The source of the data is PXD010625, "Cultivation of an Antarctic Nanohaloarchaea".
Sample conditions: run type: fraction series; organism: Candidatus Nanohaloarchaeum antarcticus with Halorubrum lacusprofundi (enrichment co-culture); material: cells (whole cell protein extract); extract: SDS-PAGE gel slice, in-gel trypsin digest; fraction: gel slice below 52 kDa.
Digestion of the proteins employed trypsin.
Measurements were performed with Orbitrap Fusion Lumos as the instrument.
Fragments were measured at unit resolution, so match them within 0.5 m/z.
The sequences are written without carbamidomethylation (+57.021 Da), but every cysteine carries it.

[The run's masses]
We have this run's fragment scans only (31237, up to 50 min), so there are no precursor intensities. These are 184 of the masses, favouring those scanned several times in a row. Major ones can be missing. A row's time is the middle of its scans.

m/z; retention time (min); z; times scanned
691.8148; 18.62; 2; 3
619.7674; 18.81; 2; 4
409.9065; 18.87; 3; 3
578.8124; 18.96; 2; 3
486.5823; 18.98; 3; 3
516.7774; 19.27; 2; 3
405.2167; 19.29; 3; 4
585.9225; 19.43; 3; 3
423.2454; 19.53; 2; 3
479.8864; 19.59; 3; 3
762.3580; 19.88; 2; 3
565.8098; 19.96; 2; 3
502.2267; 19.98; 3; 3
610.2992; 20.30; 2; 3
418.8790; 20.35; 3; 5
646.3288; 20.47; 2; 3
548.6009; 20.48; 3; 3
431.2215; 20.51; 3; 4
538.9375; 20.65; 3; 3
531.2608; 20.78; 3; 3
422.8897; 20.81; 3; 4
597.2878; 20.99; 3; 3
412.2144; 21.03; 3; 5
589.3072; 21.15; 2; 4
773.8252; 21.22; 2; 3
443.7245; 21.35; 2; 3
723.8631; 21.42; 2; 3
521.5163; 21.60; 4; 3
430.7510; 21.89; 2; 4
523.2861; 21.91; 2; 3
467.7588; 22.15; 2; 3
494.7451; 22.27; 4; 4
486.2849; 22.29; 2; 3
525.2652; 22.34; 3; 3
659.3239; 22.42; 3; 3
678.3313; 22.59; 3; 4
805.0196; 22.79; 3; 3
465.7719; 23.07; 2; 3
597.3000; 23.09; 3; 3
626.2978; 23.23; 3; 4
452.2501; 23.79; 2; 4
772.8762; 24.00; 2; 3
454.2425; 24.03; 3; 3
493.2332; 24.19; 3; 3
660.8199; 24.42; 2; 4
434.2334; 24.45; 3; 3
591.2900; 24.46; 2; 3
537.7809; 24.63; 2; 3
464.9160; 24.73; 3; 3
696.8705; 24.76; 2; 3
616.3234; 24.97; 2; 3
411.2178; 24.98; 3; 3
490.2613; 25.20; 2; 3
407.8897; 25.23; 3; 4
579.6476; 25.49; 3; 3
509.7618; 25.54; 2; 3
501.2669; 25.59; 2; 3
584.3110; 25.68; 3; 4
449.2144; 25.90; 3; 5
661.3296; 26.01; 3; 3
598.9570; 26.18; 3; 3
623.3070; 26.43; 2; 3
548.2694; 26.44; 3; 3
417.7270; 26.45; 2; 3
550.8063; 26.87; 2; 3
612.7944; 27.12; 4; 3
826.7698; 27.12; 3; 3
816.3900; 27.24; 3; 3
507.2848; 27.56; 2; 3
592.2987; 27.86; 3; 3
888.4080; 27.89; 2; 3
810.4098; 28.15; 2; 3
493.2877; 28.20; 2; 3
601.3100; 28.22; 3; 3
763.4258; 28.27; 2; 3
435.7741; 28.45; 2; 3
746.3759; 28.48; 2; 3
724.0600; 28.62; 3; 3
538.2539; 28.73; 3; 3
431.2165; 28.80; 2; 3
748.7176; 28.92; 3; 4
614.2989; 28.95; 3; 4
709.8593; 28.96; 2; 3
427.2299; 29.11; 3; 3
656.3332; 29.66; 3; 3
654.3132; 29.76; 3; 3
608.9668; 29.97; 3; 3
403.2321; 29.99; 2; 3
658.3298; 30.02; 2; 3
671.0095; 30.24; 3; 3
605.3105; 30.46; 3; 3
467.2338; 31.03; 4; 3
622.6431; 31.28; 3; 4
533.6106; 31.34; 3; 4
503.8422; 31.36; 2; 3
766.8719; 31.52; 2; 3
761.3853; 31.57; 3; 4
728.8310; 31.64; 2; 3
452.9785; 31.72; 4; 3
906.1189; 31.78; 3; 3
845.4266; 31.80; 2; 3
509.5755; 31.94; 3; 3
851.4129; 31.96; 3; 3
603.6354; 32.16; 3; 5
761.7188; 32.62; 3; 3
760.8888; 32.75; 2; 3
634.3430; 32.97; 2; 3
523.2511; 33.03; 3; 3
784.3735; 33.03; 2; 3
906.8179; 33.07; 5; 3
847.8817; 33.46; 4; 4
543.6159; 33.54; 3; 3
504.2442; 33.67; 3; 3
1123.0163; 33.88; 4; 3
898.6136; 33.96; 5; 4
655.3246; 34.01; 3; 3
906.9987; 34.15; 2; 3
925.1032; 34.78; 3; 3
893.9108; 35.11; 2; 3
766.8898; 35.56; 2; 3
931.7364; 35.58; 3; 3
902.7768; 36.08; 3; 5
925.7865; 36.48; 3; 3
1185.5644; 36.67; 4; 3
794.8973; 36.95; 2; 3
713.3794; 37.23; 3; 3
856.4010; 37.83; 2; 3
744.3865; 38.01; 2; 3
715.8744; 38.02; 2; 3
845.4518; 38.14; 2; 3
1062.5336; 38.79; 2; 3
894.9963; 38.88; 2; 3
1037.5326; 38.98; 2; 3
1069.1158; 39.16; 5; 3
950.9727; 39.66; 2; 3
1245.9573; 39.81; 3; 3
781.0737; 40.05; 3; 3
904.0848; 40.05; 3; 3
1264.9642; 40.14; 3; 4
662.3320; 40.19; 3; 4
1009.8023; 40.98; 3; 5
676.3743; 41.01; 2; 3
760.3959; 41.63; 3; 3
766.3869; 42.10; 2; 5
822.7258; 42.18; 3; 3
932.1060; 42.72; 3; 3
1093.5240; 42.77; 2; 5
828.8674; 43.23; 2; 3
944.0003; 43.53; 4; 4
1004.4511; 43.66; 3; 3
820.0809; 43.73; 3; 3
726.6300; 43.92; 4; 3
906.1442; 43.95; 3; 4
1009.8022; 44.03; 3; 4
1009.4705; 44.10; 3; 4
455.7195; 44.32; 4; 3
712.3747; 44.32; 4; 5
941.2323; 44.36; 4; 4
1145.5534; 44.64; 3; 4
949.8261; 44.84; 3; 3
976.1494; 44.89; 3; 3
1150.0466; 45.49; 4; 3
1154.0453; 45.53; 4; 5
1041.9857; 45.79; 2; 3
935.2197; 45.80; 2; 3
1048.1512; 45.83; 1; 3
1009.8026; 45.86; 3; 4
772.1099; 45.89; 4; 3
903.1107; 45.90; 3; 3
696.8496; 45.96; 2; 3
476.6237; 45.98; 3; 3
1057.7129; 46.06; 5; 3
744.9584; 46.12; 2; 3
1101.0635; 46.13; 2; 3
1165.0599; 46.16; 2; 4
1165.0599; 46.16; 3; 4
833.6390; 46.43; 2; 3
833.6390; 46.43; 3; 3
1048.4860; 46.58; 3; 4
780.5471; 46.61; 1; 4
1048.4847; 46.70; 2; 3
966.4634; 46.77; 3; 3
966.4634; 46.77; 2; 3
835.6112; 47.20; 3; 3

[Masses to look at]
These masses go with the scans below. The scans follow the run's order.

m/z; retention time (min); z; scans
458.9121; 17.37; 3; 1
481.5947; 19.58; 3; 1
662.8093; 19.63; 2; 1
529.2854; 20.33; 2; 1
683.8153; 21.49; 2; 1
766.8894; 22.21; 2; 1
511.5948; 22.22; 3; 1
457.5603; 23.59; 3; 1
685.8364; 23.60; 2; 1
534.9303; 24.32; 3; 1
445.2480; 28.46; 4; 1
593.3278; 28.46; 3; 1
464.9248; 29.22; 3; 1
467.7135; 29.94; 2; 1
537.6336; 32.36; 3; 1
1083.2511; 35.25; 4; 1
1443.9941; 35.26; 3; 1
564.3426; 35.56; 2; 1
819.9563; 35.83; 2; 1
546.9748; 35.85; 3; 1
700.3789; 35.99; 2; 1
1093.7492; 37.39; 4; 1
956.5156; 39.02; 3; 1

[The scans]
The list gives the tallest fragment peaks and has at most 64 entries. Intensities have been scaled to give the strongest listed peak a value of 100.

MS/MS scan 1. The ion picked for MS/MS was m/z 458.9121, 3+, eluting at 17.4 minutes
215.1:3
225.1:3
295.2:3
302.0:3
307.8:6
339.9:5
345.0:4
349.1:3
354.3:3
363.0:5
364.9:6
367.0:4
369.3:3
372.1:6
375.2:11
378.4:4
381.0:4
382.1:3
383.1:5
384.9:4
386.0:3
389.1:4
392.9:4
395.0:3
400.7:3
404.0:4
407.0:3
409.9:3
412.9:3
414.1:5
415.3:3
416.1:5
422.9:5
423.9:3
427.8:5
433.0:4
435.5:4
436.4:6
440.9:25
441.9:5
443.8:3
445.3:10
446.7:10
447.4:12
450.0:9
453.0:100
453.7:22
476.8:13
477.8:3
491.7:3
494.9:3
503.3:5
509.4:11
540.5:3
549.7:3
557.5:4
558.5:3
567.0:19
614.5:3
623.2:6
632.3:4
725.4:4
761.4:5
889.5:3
Identified fragments: nothing assigned
Top candidate: no peptide assigned

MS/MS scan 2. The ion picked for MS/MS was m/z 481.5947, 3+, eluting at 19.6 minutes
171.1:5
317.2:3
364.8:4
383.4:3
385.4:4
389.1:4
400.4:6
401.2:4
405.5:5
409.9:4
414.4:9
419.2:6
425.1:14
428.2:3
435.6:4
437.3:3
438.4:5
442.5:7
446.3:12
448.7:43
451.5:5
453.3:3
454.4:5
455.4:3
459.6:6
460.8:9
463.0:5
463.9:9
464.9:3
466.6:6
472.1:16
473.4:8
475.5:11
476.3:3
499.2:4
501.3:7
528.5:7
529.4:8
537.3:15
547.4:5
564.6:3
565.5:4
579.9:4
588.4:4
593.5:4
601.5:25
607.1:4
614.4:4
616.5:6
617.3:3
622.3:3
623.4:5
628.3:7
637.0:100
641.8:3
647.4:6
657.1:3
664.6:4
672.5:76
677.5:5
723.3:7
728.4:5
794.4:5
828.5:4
Identified fragments: nothing assigned
Top candidate: unidentified

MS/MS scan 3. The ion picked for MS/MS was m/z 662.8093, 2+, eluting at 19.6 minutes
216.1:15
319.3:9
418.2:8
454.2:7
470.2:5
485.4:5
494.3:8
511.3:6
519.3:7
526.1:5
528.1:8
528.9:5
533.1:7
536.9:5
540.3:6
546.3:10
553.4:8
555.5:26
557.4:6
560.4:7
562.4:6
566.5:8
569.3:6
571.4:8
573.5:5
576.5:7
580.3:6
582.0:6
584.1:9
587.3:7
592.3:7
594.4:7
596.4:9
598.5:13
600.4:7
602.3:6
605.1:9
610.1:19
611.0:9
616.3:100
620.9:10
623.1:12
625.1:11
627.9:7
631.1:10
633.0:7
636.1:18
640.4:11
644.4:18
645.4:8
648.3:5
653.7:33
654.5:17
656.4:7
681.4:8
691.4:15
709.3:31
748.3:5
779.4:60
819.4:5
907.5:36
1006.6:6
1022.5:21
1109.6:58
Identified fragments:
319.3  y_3 +SGR
519.3  y_5 +AE
616.3  y_6 +P
779.4  y_7 +Y
907.5  y_8 +K
454.2  y_8++
1022.5  y_9 +D
1109.6  y_10 +S
555.5  y_10++
216.1  b_2 +SQ
418.2  b_4 +SD
546.3  b_5 +K
709.3  b_6 +Y
1006.6  b_9 +PAE
528.1  b_5-H2O
691.4  b_6-H2O
681.4  a_6
653.7  precursor-H2O++
Top candidate: SQSDKYPAESGR (confidence 0.99)

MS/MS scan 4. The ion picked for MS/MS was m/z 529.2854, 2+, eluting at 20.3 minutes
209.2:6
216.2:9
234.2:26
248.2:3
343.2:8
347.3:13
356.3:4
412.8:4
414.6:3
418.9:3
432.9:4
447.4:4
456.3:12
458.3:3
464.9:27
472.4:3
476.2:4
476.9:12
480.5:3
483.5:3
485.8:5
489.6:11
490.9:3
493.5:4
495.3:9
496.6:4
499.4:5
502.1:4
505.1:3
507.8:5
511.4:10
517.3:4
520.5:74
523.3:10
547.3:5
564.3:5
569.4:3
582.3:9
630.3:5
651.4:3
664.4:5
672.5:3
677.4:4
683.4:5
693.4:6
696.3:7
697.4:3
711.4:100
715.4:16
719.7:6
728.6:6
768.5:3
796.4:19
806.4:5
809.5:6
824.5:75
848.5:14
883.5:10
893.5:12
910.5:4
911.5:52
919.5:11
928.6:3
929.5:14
Identified fragments:
234.2  y_2 +SK
347.3  y_3 +I
547.3  y_5 +AE
715.4  y_7 +PA
928.6  y_9 +GR
464.9  y_9++
343.2  b_3 +EGR
511.4  b_5 +PA
582.3  b_6 +A
711.4  b_7 +E
824.5  b_8 +I
911.5  b_9 +S
216.2  y_2-H2O
458.3  y_4-H2O
910.5  y_9-H2O
564.3  b_6-H2O
693.4  b_7-H2O
806.4  b_8-H2O
893.5  b_9-H2O
683.4  a_7
796.4  a_8
883.5  a_9
520.5  precursor-H2O++
Top candidate: EGRPAAEISK (confidence 0.98)

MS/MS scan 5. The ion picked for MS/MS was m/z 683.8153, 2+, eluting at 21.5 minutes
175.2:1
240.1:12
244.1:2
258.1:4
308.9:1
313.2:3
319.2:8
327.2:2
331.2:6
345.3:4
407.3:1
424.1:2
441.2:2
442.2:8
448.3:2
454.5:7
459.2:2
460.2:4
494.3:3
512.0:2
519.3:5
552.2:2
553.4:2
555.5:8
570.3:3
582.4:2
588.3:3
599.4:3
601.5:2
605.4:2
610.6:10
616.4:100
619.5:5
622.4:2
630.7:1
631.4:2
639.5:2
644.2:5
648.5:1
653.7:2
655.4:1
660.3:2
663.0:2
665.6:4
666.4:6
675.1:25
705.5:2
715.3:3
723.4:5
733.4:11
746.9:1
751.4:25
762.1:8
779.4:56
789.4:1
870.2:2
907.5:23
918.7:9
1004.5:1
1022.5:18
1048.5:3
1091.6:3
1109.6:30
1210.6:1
Against scan 3, this peptide measures about 42.01 Da heavier. Recurring here: that scan's y_5, y_6, y_7, y_8, y_8++, y_9, y_10 and y_10++. Shifted by that mass: scan 3's b_2 to 258.1, b_4 to 460.2, b_5 to 588.3, b_6 to 751.4, b_9 to 1048.5.
Identified fragments:
319.2  y_3 +SGR
448.3  y_4 +E
519.3  y_5 +A
616.4  y_6 +P
779.4  y_7 +Y
907.5  y_8 +K
454.5  y_8++
1022.5  y_9 +D
512.0  y_9++
1109.6  y_10 +S
555.5  y_10++
619.5  y_11++ +Q
258.1  b_2 +(ac)-SQ
345.3  b_3 +S
460.2  b_4 +D
588.3  b_5 +K
751.4  b_6 +Y
1048.5  b_9 +PAE
599.4  y_6-NH3
1004.5  y_9-H2O
1091.6  y_10-H2O
240.1  b_2-H2O
327.2  b_3-H2O
442.2  b_4-H2O
570.3  b_5-H2O
733.4  b_6-H2O
723.4  a_6
675.1  precursor-H2O++
Top candidate: (ac)-SQSDKYPAESGR (confidence 0.99)

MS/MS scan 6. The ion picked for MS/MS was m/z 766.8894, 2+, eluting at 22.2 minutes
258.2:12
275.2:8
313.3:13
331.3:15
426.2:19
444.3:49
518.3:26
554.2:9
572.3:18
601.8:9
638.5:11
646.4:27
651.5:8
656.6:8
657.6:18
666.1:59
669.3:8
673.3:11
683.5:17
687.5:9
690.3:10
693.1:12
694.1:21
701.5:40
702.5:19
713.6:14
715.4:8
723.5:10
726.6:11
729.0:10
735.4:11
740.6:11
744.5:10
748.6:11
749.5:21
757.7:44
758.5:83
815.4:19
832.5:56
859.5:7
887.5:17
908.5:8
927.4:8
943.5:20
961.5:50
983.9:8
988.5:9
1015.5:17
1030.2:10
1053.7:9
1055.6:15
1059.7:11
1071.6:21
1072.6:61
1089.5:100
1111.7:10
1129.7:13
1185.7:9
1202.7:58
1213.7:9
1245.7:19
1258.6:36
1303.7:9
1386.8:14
Identified fragments:
275.2  y_2 +QK
518.3  y_4 +NE
646.4  y_5 +K
832.5  y_6 +W
961.5  y_7 +E
1089.5  y_8 +Q
1202.7  y_9 +I
601.8  y_9++
666.1  y_10++ +K
723.5  y_11++ +D
331.3  b_3 +SDK
444.3  b_4 +I
572.3  b_5 +Q
701.5  b_6 +E
887.5  b_7 +W
1015.5  b_8 +K
1129.7  b_9 +N
1258.6  b_10 +E
1386.8  b_11 +Q
258.2  y_2-NH3
943.5  y_7-H2O
1071.6  y_8-H2O
1072.6  y_8-NH3
1185.7  y_9-NH3
313.3  b_3-H2O
426.2  b_4-H2O
1111.7  b_9-H2O
859.5  a_7
757.7  precursor-H2O++
702.5  b_6 iso1
Top candidate: SDKIQEWKNEQK (confidence 0.99)

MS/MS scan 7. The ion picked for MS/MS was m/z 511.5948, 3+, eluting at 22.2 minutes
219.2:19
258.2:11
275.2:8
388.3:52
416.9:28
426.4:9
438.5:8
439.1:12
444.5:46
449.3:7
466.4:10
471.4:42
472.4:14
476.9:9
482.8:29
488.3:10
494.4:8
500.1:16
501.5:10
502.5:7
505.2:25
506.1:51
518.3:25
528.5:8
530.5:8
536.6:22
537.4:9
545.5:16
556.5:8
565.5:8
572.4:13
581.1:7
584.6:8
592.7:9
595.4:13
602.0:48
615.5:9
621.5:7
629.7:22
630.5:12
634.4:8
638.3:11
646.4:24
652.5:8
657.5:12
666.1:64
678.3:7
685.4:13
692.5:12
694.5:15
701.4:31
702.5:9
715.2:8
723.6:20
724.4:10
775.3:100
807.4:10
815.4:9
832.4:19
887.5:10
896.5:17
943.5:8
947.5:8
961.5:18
Same neutral mass as scan 6, at another charge and at about the same time. Recurring here: that scan's y_2, y_4, y_5, y_6, y_7, y_9++, y_10++ and y_11++.
Identified fragments:
275.2  y_2 +QK
518.3  y_4 +NE
646.4  y_5 +K
832.4  y_6 +W
416.9  y_6++
961.5  y_7 +E
545.5  y_8++ +Q
602.0  y_9++ +I
666.1  y_10++ +K
723.6  y_11++ +D
572.4  b_5
701.4  b_6 +E
887.5  b_7 +W
565.5  b_9++ +KN
258.2  y_2-NH3
815.4  y_6-NH3
943.5  y_7-H2O
556.5  b_9-H2O++
444.5  b_7++ or y_10+++
702.5  b_6 iso1
Top candidate: SDKIQEWKNEQK (confidence 0.99)

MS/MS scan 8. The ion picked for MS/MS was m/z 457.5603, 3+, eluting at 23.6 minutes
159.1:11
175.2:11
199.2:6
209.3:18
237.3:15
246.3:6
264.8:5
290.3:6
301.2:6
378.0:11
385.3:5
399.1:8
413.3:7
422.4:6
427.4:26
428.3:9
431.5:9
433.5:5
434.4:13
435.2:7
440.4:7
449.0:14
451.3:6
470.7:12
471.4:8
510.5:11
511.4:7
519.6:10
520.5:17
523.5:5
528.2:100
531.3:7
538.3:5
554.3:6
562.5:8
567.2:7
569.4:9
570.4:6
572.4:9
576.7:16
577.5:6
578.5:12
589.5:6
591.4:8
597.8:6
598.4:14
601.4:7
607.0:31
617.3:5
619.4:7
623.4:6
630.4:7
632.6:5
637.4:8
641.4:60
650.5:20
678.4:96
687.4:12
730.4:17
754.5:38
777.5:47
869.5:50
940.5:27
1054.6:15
Identified fragments:
175.2  y_1 +R
290.3  y_2 +D
528.2  y_4 +TH
264.8  y_4++
641.4  y_5 +I
754.5  y_6 +L
378.0  y_6++
869.5  y_7 +D
940.5  y_8 +A
470.7  y_8++
1054.6  y_9 +N
578.5  y_10++ +T
607.0  y_11++ +G
650.5  y_12++ +S
159.1  b_2 +AS
617.3  b_7
730.4  b_8 +L
422.4  b_9++ +I
623.4  y_5-H2O
569.4  y_10-H2O++
597.8  y_11-H2O++
Top candidate: ASGTNADLITHDR (confidence 0.99)

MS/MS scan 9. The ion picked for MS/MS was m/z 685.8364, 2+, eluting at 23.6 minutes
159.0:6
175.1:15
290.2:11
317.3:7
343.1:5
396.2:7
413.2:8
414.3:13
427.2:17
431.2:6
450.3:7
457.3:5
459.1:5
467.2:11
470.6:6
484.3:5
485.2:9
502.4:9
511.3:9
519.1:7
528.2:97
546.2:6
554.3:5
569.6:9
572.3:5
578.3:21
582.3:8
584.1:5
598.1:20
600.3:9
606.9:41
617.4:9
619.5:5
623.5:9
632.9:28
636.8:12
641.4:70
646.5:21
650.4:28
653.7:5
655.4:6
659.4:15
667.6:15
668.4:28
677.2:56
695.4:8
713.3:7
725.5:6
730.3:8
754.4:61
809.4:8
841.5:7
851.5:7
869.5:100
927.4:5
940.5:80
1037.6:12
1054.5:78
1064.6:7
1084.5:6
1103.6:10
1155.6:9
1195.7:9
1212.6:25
The same neutral mass as scan 8, in a different charge state and at about the same time. The peaks in common include scan 8's y_5, y_6, y_7, y_8, y_9, y_10++, y_11++ and y_12++.
Identified fragments:
175.1  y_1 +R
290.2  y_2 +D
427.2  y_3 +H
528.2  y_4 +T
641.4  y_5 +I
754.4  y_6 +L
869.5  y_7 +D
940.5  y_8 +A
1054.5  y_9 +N
1155.6  y_10 +T
578.3  y_10++
1212.6  y_11 +G
606.9  y_11++
650.4  y_12++ +S
159.0  b_2 +AS
431.2  b_5 +GTN
502.4  b_6 +A
617.4  b_7 +D
730.3  b_8 +L
511.3  y_4-NH3
851.5  y_7-H2O
1037.6  y_9-NH3
1195.7  y_11-NH3
413.2  b_5-H2O
414.3  b_5-NH3
484.3  b_6-H2O
485.2  b_6-NH3
600.3  b_7-NH3
713.3  b_8-NH3
927.4  b_10-NH3
1064.6  b_11-NH3
677.2  precursor-H2O++
Top candidate: ASGTNADLITHDR (confidence 0.99)

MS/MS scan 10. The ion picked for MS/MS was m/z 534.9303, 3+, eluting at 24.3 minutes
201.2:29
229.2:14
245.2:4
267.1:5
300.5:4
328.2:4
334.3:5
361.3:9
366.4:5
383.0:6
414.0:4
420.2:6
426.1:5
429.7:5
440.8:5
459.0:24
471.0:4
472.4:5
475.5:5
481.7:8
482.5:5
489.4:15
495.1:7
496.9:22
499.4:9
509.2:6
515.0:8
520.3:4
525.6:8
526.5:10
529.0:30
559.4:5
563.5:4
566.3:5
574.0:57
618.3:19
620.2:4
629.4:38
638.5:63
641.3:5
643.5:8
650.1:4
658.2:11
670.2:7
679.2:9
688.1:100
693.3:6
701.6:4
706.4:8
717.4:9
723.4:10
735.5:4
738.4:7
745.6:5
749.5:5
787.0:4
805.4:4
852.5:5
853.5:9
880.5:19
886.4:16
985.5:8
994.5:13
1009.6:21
Identified fragments:
361.3  y_3 +EGR
489.4  y_4 +K
245.2  y_4++
618.3  y_5 +E
717.4  y_6 +V
880.5  y_7 +Y
440.8  y_7++
1009.6  y_8 +E
574.0  y_9++ +H
638.5  y_10++ +E
688.1  y_11++ +V
459.0  y_11+++
229.2  b_2 +DL
328.2  b_3 +V
723.4  b_6 +EHE
886.4  b_7 +Y
985.5  b_8 +V
629.4  y_10-H2O++
201.2  a_2
496.9  y_12+++ or y_8-NH3++
529.0  precursor-H2O+++
Top candidate: DLVEHEYVEKEGR (confidence 0.99)

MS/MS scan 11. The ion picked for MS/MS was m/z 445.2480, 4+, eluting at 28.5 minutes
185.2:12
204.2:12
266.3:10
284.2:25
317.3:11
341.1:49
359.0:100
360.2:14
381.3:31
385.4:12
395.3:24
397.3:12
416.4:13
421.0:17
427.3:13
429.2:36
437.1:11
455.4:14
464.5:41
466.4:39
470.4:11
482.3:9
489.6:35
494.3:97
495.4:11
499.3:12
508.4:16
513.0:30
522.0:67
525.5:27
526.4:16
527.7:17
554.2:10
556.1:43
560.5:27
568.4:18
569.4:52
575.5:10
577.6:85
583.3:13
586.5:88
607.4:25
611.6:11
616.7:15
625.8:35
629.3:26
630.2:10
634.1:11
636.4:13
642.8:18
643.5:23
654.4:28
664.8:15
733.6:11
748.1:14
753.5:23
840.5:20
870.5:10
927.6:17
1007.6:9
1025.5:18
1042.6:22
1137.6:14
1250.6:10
Identified fragments:
397.3  y_3 +IHK
525.5  y_4 +K
654.4  y_5 +E
753.5  y_6 +V
840.5  y_7 +S
421.0  y_7++
927.6  y_8 +S
464.5  y_8++
1042.6  y_9 +D
522.0  y_9++
586.5  y_10++ +E
642.8  y_11++ +L
429.2  y_11+++
499.3  y_13+++ +PL
381.3  b_4
494.3  b_5 +L
607.4  b_6 +L
1025.5  b_10
508.4  y_4-NH3
636.4  y_5-H2O
455.4  y_8-H2O++
634.1  y_11-H2O++
1007.6  b_10-H2O
266.3  y_2-H2O or b_3-H2O
284.2  y_2 or b_3
466.4  a_5 or y_12+++
513.0  y_9-H2O++ or b_10++
748.1  y_13++ or b_14++
495.4  b_5 iso1
Top candidate: VPSPLLEDSSVEKIHK (confidence 0.99)

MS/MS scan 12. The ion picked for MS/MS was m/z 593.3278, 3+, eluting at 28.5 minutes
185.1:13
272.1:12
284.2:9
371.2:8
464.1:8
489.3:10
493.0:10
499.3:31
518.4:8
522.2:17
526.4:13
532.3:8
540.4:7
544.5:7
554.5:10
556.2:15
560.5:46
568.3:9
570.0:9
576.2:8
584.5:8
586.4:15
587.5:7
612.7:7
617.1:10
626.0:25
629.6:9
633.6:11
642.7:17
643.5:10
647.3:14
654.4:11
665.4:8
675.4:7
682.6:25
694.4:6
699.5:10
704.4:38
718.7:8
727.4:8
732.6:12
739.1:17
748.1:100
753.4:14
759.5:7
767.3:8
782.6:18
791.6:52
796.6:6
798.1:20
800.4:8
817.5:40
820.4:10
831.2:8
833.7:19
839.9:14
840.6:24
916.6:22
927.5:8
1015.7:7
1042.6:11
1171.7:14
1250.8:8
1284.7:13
The same neutral mass as scan 11, at another charge and at about the same time. The peaks in common include scan 11's y_5, y_6, y_7, y_8, y_9, y_10++ and y_13+++.
Identified fragments:
654.4  y_5
753.4  y_6 +V
840.6  y_7 +S
927.5  y_8 +S
1042.6  y_9 +D
1171.7  y_10 +E
586.4  y_10++
1284.7  y_11 +L
699.5  y_12++ +L
499.3  y_13+++ +P
791.6  y_14++ +S
839.9  y_15++ +P
560.5  y_15+++
782.6  y_14-H2O++
831.2  y_15-H2O++
682.6  b_13-H2O++
284.2  y_2 or b_3
522.2  y_9++ or y_14-H2O+++
739.1  b_14-H2O++ or y_13-H2O++
748.1  y_13++ or b_14++
Top candidate: VPSPLLEDSSVEKIHK (confidence 0.99)

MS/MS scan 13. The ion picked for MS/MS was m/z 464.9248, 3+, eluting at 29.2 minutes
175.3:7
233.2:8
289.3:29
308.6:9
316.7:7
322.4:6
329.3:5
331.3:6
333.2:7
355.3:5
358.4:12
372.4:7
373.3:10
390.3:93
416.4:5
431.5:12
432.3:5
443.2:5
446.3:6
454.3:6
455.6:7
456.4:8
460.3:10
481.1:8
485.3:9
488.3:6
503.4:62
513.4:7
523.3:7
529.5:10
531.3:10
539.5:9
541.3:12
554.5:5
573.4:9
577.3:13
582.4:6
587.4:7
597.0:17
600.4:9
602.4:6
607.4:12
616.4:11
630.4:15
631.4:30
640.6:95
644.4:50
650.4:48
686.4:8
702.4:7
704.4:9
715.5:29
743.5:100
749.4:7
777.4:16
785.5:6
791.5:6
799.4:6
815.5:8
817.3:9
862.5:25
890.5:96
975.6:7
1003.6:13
Identified fragments:
175.3  y_1 +R
289.3  y_3 +GG
390.3  y_4 +T
503.4  y_5 +L
650.4  y_6 +F
749.4  y_7 +V
539.5  y_10++ +RTA
597.0  y_11++ +D
640.6  y_12++ +S
573.4  b_5
644.4  b_6 +A
743.5  b_7 +V
890.5  b_8 +F
1003.6  b_9 +L
373.3  y_4-NH3
485.3  y_5-H2O
631.4  y_12-H2O++
454.3  b_4-H2O
Top candidate: ISDRTAVFLTGGR (confidence 0.99)

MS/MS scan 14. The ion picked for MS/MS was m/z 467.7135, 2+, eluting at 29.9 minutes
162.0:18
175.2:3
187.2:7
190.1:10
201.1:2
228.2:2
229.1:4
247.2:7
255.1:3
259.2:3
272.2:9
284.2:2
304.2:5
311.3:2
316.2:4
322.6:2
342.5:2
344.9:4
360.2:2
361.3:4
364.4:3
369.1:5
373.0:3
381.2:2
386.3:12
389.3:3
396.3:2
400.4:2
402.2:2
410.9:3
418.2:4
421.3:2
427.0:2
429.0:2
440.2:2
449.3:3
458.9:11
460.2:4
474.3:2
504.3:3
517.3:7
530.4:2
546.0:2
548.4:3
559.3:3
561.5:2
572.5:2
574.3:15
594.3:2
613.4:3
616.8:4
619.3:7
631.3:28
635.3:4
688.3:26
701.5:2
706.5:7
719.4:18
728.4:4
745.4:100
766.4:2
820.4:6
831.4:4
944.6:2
Identified fragments:
175.2  y_1 +R
272.2  y_2 +P
386.3  y_3 +N
517.3  y_4 +M
259.2  y_4++
574.3  y_5 +G
631.3  y_6 +G
316.2  y_6++
688.3  y_7 +G
745.4  y_8 +G
190.1  b_1 +(ac)-F
247.2  b_2 +G
304.2  b_3 +G
361.3  b_4 +G
418.2  b_5 +G
613.4  y_6-H2O
728.4  y_8-NH3
229.1  b_2-H2O
162.0  a_1
635.3  a_7
458.9  precursor-H2O++
Top candidate: (ac)-FGGGGMNPR (confidence 0.99)

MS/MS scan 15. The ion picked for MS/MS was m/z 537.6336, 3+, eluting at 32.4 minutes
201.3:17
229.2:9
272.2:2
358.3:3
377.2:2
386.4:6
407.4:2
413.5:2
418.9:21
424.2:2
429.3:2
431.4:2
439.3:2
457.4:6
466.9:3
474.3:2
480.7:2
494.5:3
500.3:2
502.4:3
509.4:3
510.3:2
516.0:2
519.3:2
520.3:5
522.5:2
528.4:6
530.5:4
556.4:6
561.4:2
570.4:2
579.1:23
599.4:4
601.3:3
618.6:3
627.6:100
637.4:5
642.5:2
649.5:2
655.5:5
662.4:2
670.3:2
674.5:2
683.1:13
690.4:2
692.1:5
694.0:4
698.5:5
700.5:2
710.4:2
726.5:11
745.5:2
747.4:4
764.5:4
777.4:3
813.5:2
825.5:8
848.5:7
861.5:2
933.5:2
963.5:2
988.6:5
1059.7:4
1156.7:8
Identified fragments:
272.2  y_2 +PR
457.4  y_4 +GK
556.4  y_5 +V
655.5  y_6 +V
726.5  y_7 +A
825.5  y_8 +V
988.6  y_9 +Y
1059.7  y_10 +A
530.5  y_10++
1156.7  y_11 +P
579.1  y_11++
627.6  y_12++ +P
418.9  y_12+++
692.1  y_13++ +E
358.3  b_3 +DLE
528.4  b_10++
670.3  b_13++ +VGK
439.3  y_4-H2O
637.4  y_6-H2O
683.1  y_13-H2O++
519.3  b_10-H2O++
229.2  b_2 or y_4++
Top candidate: DLEPPAYVAVVGKPR (confidence 0.99)

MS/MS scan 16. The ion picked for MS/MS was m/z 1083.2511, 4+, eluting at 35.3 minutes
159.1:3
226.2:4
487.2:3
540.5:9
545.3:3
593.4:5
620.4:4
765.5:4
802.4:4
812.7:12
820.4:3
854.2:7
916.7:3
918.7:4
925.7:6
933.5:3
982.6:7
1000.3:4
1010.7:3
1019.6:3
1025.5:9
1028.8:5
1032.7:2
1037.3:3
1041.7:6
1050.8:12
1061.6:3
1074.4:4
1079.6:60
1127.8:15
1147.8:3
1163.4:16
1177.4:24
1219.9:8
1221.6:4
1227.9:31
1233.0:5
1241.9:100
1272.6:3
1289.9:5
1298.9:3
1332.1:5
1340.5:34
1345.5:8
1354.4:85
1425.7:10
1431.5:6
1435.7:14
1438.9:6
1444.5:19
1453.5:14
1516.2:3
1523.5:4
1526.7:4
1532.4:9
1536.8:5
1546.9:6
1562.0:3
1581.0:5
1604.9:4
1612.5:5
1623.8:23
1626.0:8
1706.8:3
Identified fragments:
593.4  y_5
765.5  y_7 +GD
925.7  y_8 +C
982.6  y_9 +G
1079.6  y_10 +P
540.5  y_10++
620.4  y_11++ +C
1425.7  y_12 +W
1526.7  y_13 +T
1623.8  y_14 +P
812.7  y_14++
1435.7  b_13
1706.8  b_15 +RD
918.7  b_16++ +E
1000.3  b_17++ +Y
1050.8  b_18++ +T
1127.8  b_20++ +PG
1177.4  b_21++ +V
1354.4  b_24++ +EPQ
1453.5  b_26++ +PT
1221.6  y_11-H2O
1444.5  b_26-H2O++
1025.5  b_27-H2O+++ or b_27-NH3+++
1241.9  b_22++ or y_32+++
159.1  immonium W
Top candidate: STFSAIGEEREIDRDEYTPGVEPQPTWCPGCGDFSVLK (confidence 0.99)

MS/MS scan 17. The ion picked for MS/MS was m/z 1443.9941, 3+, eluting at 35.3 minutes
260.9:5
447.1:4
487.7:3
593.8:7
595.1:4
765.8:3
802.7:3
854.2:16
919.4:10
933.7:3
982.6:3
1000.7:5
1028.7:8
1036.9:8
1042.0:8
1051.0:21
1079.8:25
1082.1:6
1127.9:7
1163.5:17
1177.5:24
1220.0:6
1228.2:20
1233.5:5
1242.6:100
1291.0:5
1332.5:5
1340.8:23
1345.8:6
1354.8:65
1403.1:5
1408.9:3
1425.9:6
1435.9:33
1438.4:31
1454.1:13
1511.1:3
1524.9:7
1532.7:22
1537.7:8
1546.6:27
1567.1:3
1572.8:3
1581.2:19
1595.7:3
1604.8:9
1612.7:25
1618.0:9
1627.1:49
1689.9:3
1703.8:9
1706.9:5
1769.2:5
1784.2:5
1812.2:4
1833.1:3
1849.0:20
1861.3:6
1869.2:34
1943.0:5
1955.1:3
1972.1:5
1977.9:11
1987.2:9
Same neutral mass as scan 16, at another charge and at about the same time. The peaks in common include scan 16's b_13, b_15, b_20++, b_21++, y_9, y_10 and y_12.
Identified fragments:
982.6  y_9
1079.8  y_10 +P
1425.9  y_12 +WC
1849.0  y_16
1977.9  y_17 +E
1627.1  y_28++
1332.5  y_35+++
1435.9  b_13
1706.9  b_15 +RD
854.2  b_15++
1127.9  b_20++
1177.5  b_21++ +V
1403.1  b_25++
1546.6  b_27++ +TW
1812.2  b_32++
1869.2  b_33++ +D
1943.0  b_34++ +F
1408.9  y_12-NH3
1689.9  b_15-NH3
1438.4  precursor-H2O+++
Top candidate: STFSAIGEEREIDRDEYTPGVEPQPTWCPGCGDFSVLK (confidence 0.90)

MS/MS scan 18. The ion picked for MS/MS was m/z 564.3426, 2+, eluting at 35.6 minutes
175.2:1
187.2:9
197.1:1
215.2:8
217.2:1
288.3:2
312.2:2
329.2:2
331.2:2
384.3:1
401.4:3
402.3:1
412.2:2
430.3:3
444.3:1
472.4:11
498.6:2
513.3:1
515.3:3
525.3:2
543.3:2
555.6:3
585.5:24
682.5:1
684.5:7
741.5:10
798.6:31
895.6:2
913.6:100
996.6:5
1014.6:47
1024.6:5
Identified fragments:
175.2  y_1 +R
288.3  y_2 +L
401.4  y_3 +I
472.4  y_4 +A
585.5  y_5 +I
684.5  y_6 +V
741.5  y_7 +G
798.6  y_8 +G
913.6  y_9 +D
1014.6  y_10 +T
215.2  b_2 +IT
444.3  b_5 +DGG
543.3  b_6 +V
895.6  y_9-H2O
996.6  y_10-H2O
312.2  b_3-H2O
525.3  b_6-H2O
187.2  a_2
515.3  a_6
555.6  precursor-H2O++
Top candidate: ITDGGVIAILR (confidence 0.99)

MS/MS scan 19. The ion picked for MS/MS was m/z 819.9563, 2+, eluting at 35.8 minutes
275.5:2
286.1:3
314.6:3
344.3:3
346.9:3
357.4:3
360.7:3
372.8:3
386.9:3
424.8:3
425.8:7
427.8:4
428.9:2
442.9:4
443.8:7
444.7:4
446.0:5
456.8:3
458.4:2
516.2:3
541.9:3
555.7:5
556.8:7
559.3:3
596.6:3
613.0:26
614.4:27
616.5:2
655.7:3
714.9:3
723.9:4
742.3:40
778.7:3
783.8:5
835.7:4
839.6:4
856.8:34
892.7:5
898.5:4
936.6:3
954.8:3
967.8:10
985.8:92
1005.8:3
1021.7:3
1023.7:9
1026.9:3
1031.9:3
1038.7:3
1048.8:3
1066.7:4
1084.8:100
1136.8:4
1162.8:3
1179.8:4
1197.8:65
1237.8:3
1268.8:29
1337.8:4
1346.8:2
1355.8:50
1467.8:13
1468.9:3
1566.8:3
Identified fragments:
458.4  y_4
856.8  y_8
985.8  y_9 +E
1084.8  y_10 +V
1197.8  y_11 +L
1268.8  y_12 +A
1355.8  y_13 +S
555.7  b_6
783.8  b_8 +VE
839.6  y_8-NH3
967.8  y_9-H2O
1066.7  y_10-H2O
1179.8  y_11-H2O
1337.8  y_13-H2O
Top candidate: AVISALVEDEPGVLAR (confidence 0.99)

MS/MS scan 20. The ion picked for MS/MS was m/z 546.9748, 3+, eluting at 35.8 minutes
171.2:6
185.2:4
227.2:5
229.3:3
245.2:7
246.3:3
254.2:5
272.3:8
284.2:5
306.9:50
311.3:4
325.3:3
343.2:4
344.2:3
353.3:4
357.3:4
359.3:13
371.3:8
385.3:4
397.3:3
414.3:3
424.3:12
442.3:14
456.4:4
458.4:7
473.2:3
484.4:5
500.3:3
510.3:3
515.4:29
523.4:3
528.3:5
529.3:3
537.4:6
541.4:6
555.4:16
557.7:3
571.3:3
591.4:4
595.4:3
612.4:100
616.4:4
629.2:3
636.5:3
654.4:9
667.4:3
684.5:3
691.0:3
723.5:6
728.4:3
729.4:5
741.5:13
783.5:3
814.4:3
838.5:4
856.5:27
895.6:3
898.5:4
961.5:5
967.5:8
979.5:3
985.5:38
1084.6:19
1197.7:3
Same neutral mass as scan 19, at another charge and at about the same time. Shared peaks include that scan's b_6, b_8, y_4, y_8, y_9, y_10 and y_11.
Identified fragments:
359.3  y_3 +LAR
458.4  y_4 +V
515.4  y_5 +G
612.4  y_6 +P
306.9  y_6++
741.5  y_7 +E
856.5  y_8 +D
985.5  y_9 +E
1084.6  y_10 +V
1197.7  y_11 +L
171.2  b_2 +AV
284.2  b_3 +I
371.3  b_4 +S
442.3  b_5 +A
555.4  b_6 +L
654.4  b_7 +V
783.5  b_8 +E
898.5  b_9 +D
595.4  y_6-NH3
723.5  y_7-H2O
838.5  y_8-H2O
967.5  y_9-H2O
353.3  b_4-H2O
424.3  b_5-H2O
537.4  b_6-H2O
636.5  b_7-H2O
Top candidate: AVISALVEDEPGVLAR (confidence 0.99)

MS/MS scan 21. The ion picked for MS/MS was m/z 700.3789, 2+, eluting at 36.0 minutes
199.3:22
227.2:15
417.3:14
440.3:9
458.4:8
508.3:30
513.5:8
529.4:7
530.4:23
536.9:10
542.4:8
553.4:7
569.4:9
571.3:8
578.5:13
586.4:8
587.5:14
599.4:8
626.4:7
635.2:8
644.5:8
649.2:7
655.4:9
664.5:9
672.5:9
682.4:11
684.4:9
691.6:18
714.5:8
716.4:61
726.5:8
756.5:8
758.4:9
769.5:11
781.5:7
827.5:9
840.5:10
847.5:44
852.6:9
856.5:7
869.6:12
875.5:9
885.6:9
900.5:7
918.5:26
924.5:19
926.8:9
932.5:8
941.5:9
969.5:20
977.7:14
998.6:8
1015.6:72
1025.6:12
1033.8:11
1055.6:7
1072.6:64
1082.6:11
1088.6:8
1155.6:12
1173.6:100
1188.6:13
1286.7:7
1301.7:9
Identified fragments:
417.3  y_3 +QNR
530.4  y_4 +I
716.4  y_5 +W
847.5  y_6 +M
918.5  y_7 +A
1015.6  y_8 +P
508.3  y_8++
1072.6  y_9 +G
536.9  y_9++
1173.6  y_10 +T
587.5  y_10++
1286.7  y_11 +L
227.2  b_2 +LL
553.4  b_6
684.4  b_7 +M
900.5  y_7-H2O
998.6  y_8-NH3
1055.6  y_9-NH3
1155.6  y_10-H2O
578.5  y_10-H2O++
852.6  b_8-H2O
199.3  a_2
691.6  precursor-H2O++
Top candidate: LLTGPAMWIQNR (confidence 0.99)

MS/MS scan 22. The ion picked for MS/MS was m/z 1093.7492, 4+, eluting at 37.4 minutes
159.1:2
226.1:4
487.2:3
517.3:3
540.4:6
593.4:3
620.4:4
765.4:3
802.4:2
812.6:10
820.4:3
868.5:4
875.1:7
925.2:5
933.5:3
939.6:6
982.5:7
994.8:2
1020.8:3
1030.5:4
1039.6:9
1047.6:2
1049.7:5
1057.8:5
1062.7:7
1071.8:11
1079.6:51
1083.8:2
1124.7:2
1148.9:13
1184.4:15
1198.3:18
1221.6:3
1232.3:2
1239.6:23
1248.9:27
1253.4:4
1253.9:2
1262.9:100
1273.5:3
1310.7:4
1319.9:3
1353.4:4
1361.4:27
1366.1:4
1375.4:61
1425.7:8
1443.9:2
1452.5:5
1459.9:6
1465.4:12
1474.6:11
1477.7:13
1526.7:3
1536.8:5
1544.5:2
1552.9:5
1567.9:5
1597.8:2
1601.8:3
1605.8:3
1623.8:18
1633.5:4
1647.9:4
Compared with scan 16, this peptide measures about 41.99 Da heavier. The peaks in common include scan 16's y_9, y_10, y_10++, y_11++, y_12, y_13, y_14 and y_14++. Moved by the same mass, divided by the ion's charge: that scan's b_13 to 1477.7, b_16++ to 939.6, b_18++ to 1071.8, b_20++ to 1148.9, b_21++ to 1198.3.
Identified fragments:
593.4  y_5
765.4  y_7 +GD
982.5  y_9 +GC
1079.6  y_10 +P
540.4  y_10++
1239.6  y_11 +C
620.4  y_11++
1425.7  y_12 +W
1526.7  y_13 +T
1623.8  y_14 +P
812.6  y_14++
1477.7  b_13
939.6  b_16++ +RDE
1071.8  b_18++ +YT
1148.9  b_20++ +PG
1198.3  b_21++ +V
1262.9  b_22++ +E
1375.4  b_24++ +PQ
1474.6  b_26++ +PT
1361.4  y_24-H2O++
1465.4  b_26-H2O++
159.1  immonium W
Top candidate: (ac)-STFSAIGEEREIDRDEYTPGVEPQPTWCPGCGDFSVLK (confidence 0.99)

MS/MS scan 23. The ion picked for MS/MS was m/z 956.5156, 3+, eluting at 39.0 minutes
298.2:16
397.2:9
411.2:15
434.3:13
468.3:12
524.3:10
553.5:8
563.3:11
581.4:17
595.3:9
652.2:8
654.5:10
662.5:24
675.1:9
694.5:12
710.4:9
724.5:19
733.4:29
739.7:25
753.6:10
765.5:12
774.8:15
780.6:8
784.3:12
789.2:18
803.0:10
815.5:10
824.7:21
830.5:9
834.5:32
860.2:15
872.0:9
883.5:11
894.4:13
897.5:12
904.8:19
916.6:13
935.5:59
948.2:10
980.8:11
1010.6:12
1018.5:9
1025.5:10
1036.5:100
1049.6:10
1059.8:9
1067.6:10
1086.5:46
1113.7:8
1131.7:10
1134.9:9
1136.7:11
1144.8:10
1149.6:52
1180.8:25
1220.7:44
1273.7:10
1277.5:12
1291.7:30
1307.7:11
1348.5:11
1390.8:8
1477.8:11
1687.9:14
Identified fragments:
434.3  y_4
563.3  y_5 +E
662.5  y_6 +V
733.4  y_7 +A
834.5  y_8 +T
935.5  y_9 +T
1036.5  y_10 +T
1149.6  y_11 +L
1220.7  y_12 +A
1291.7  y_13 +A
1390.8  y_14 +V
1687.9  y_17 +PAE
397.2  b_4
468.3  b_5 +A
581.4  b_6 +I
694.5  b_7 +L
765.5  b_8 +A
1180.8  b_12
675.1  b_14++ +PA
1477.8  b_15 +E
739.7  b_15++
789.2  b_16++ +V
860.2  b_18++ +AA
916.6  b_19++ +L
1131.7  y_11-H2O
1273.7  y_13-H2O
815.5  b_17-H2O++
824.7  b_17++ or y_25+++
Top candidate: GIPEAILAEGKTPAEVAALTTTAVETTGR (confidence 0.99)

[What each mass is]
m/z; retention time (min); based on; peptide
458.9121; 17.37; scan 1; unlabelled
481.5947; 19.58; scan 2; unlabelled
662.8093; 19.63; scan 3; SQSDKYPAESGR
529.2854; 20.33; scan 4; EGRPAAEISK
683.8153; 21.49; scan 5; (ac)-SQSDKYPAESGR
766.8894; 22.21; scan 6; SDKIQEWKNEQK
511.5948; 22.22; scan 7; SDKIQEWKNEQK
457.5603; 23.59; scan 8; ASGTNADLITHDR
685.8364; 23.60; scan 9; ASGTNADLITHDR
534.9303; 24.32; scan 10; DLVEHEYVEKEGR
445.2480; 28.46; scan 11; VPSPLLEDSSVEKIHK
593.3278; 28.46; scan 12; VPSPLLEDSSVEKIHK
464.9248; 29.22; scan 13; ISDRTAVFLTGGR
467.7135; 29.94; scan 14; (ac)-FGGGGMNPR
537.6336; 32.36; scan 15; DLEPPAYVAVVGKPR
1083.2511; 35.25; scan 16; STFSAIGEEREIDRDEYTPGVEPQPTWCPGCGDFSVLK
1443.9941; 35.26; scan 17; STFSAIGEEREIDRDEYTPGVEPQPTWCPGCGDFSVLK
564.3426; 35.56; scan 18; ITDGGVIAILR
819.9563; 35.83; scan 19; AVISALVEDEPGVLAR
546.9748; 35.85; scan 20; AVISALVEDEPGVLAR
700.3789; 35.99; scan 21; LLTGPAMWIQNR
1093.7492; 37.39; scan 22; (ac)-STFSAIGEEREIDRDEYTPGVEPQPTWCPGCGDFSVLK
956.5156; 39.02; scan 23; GIPEAILAEGKTPAEVAALTTTAVETTGR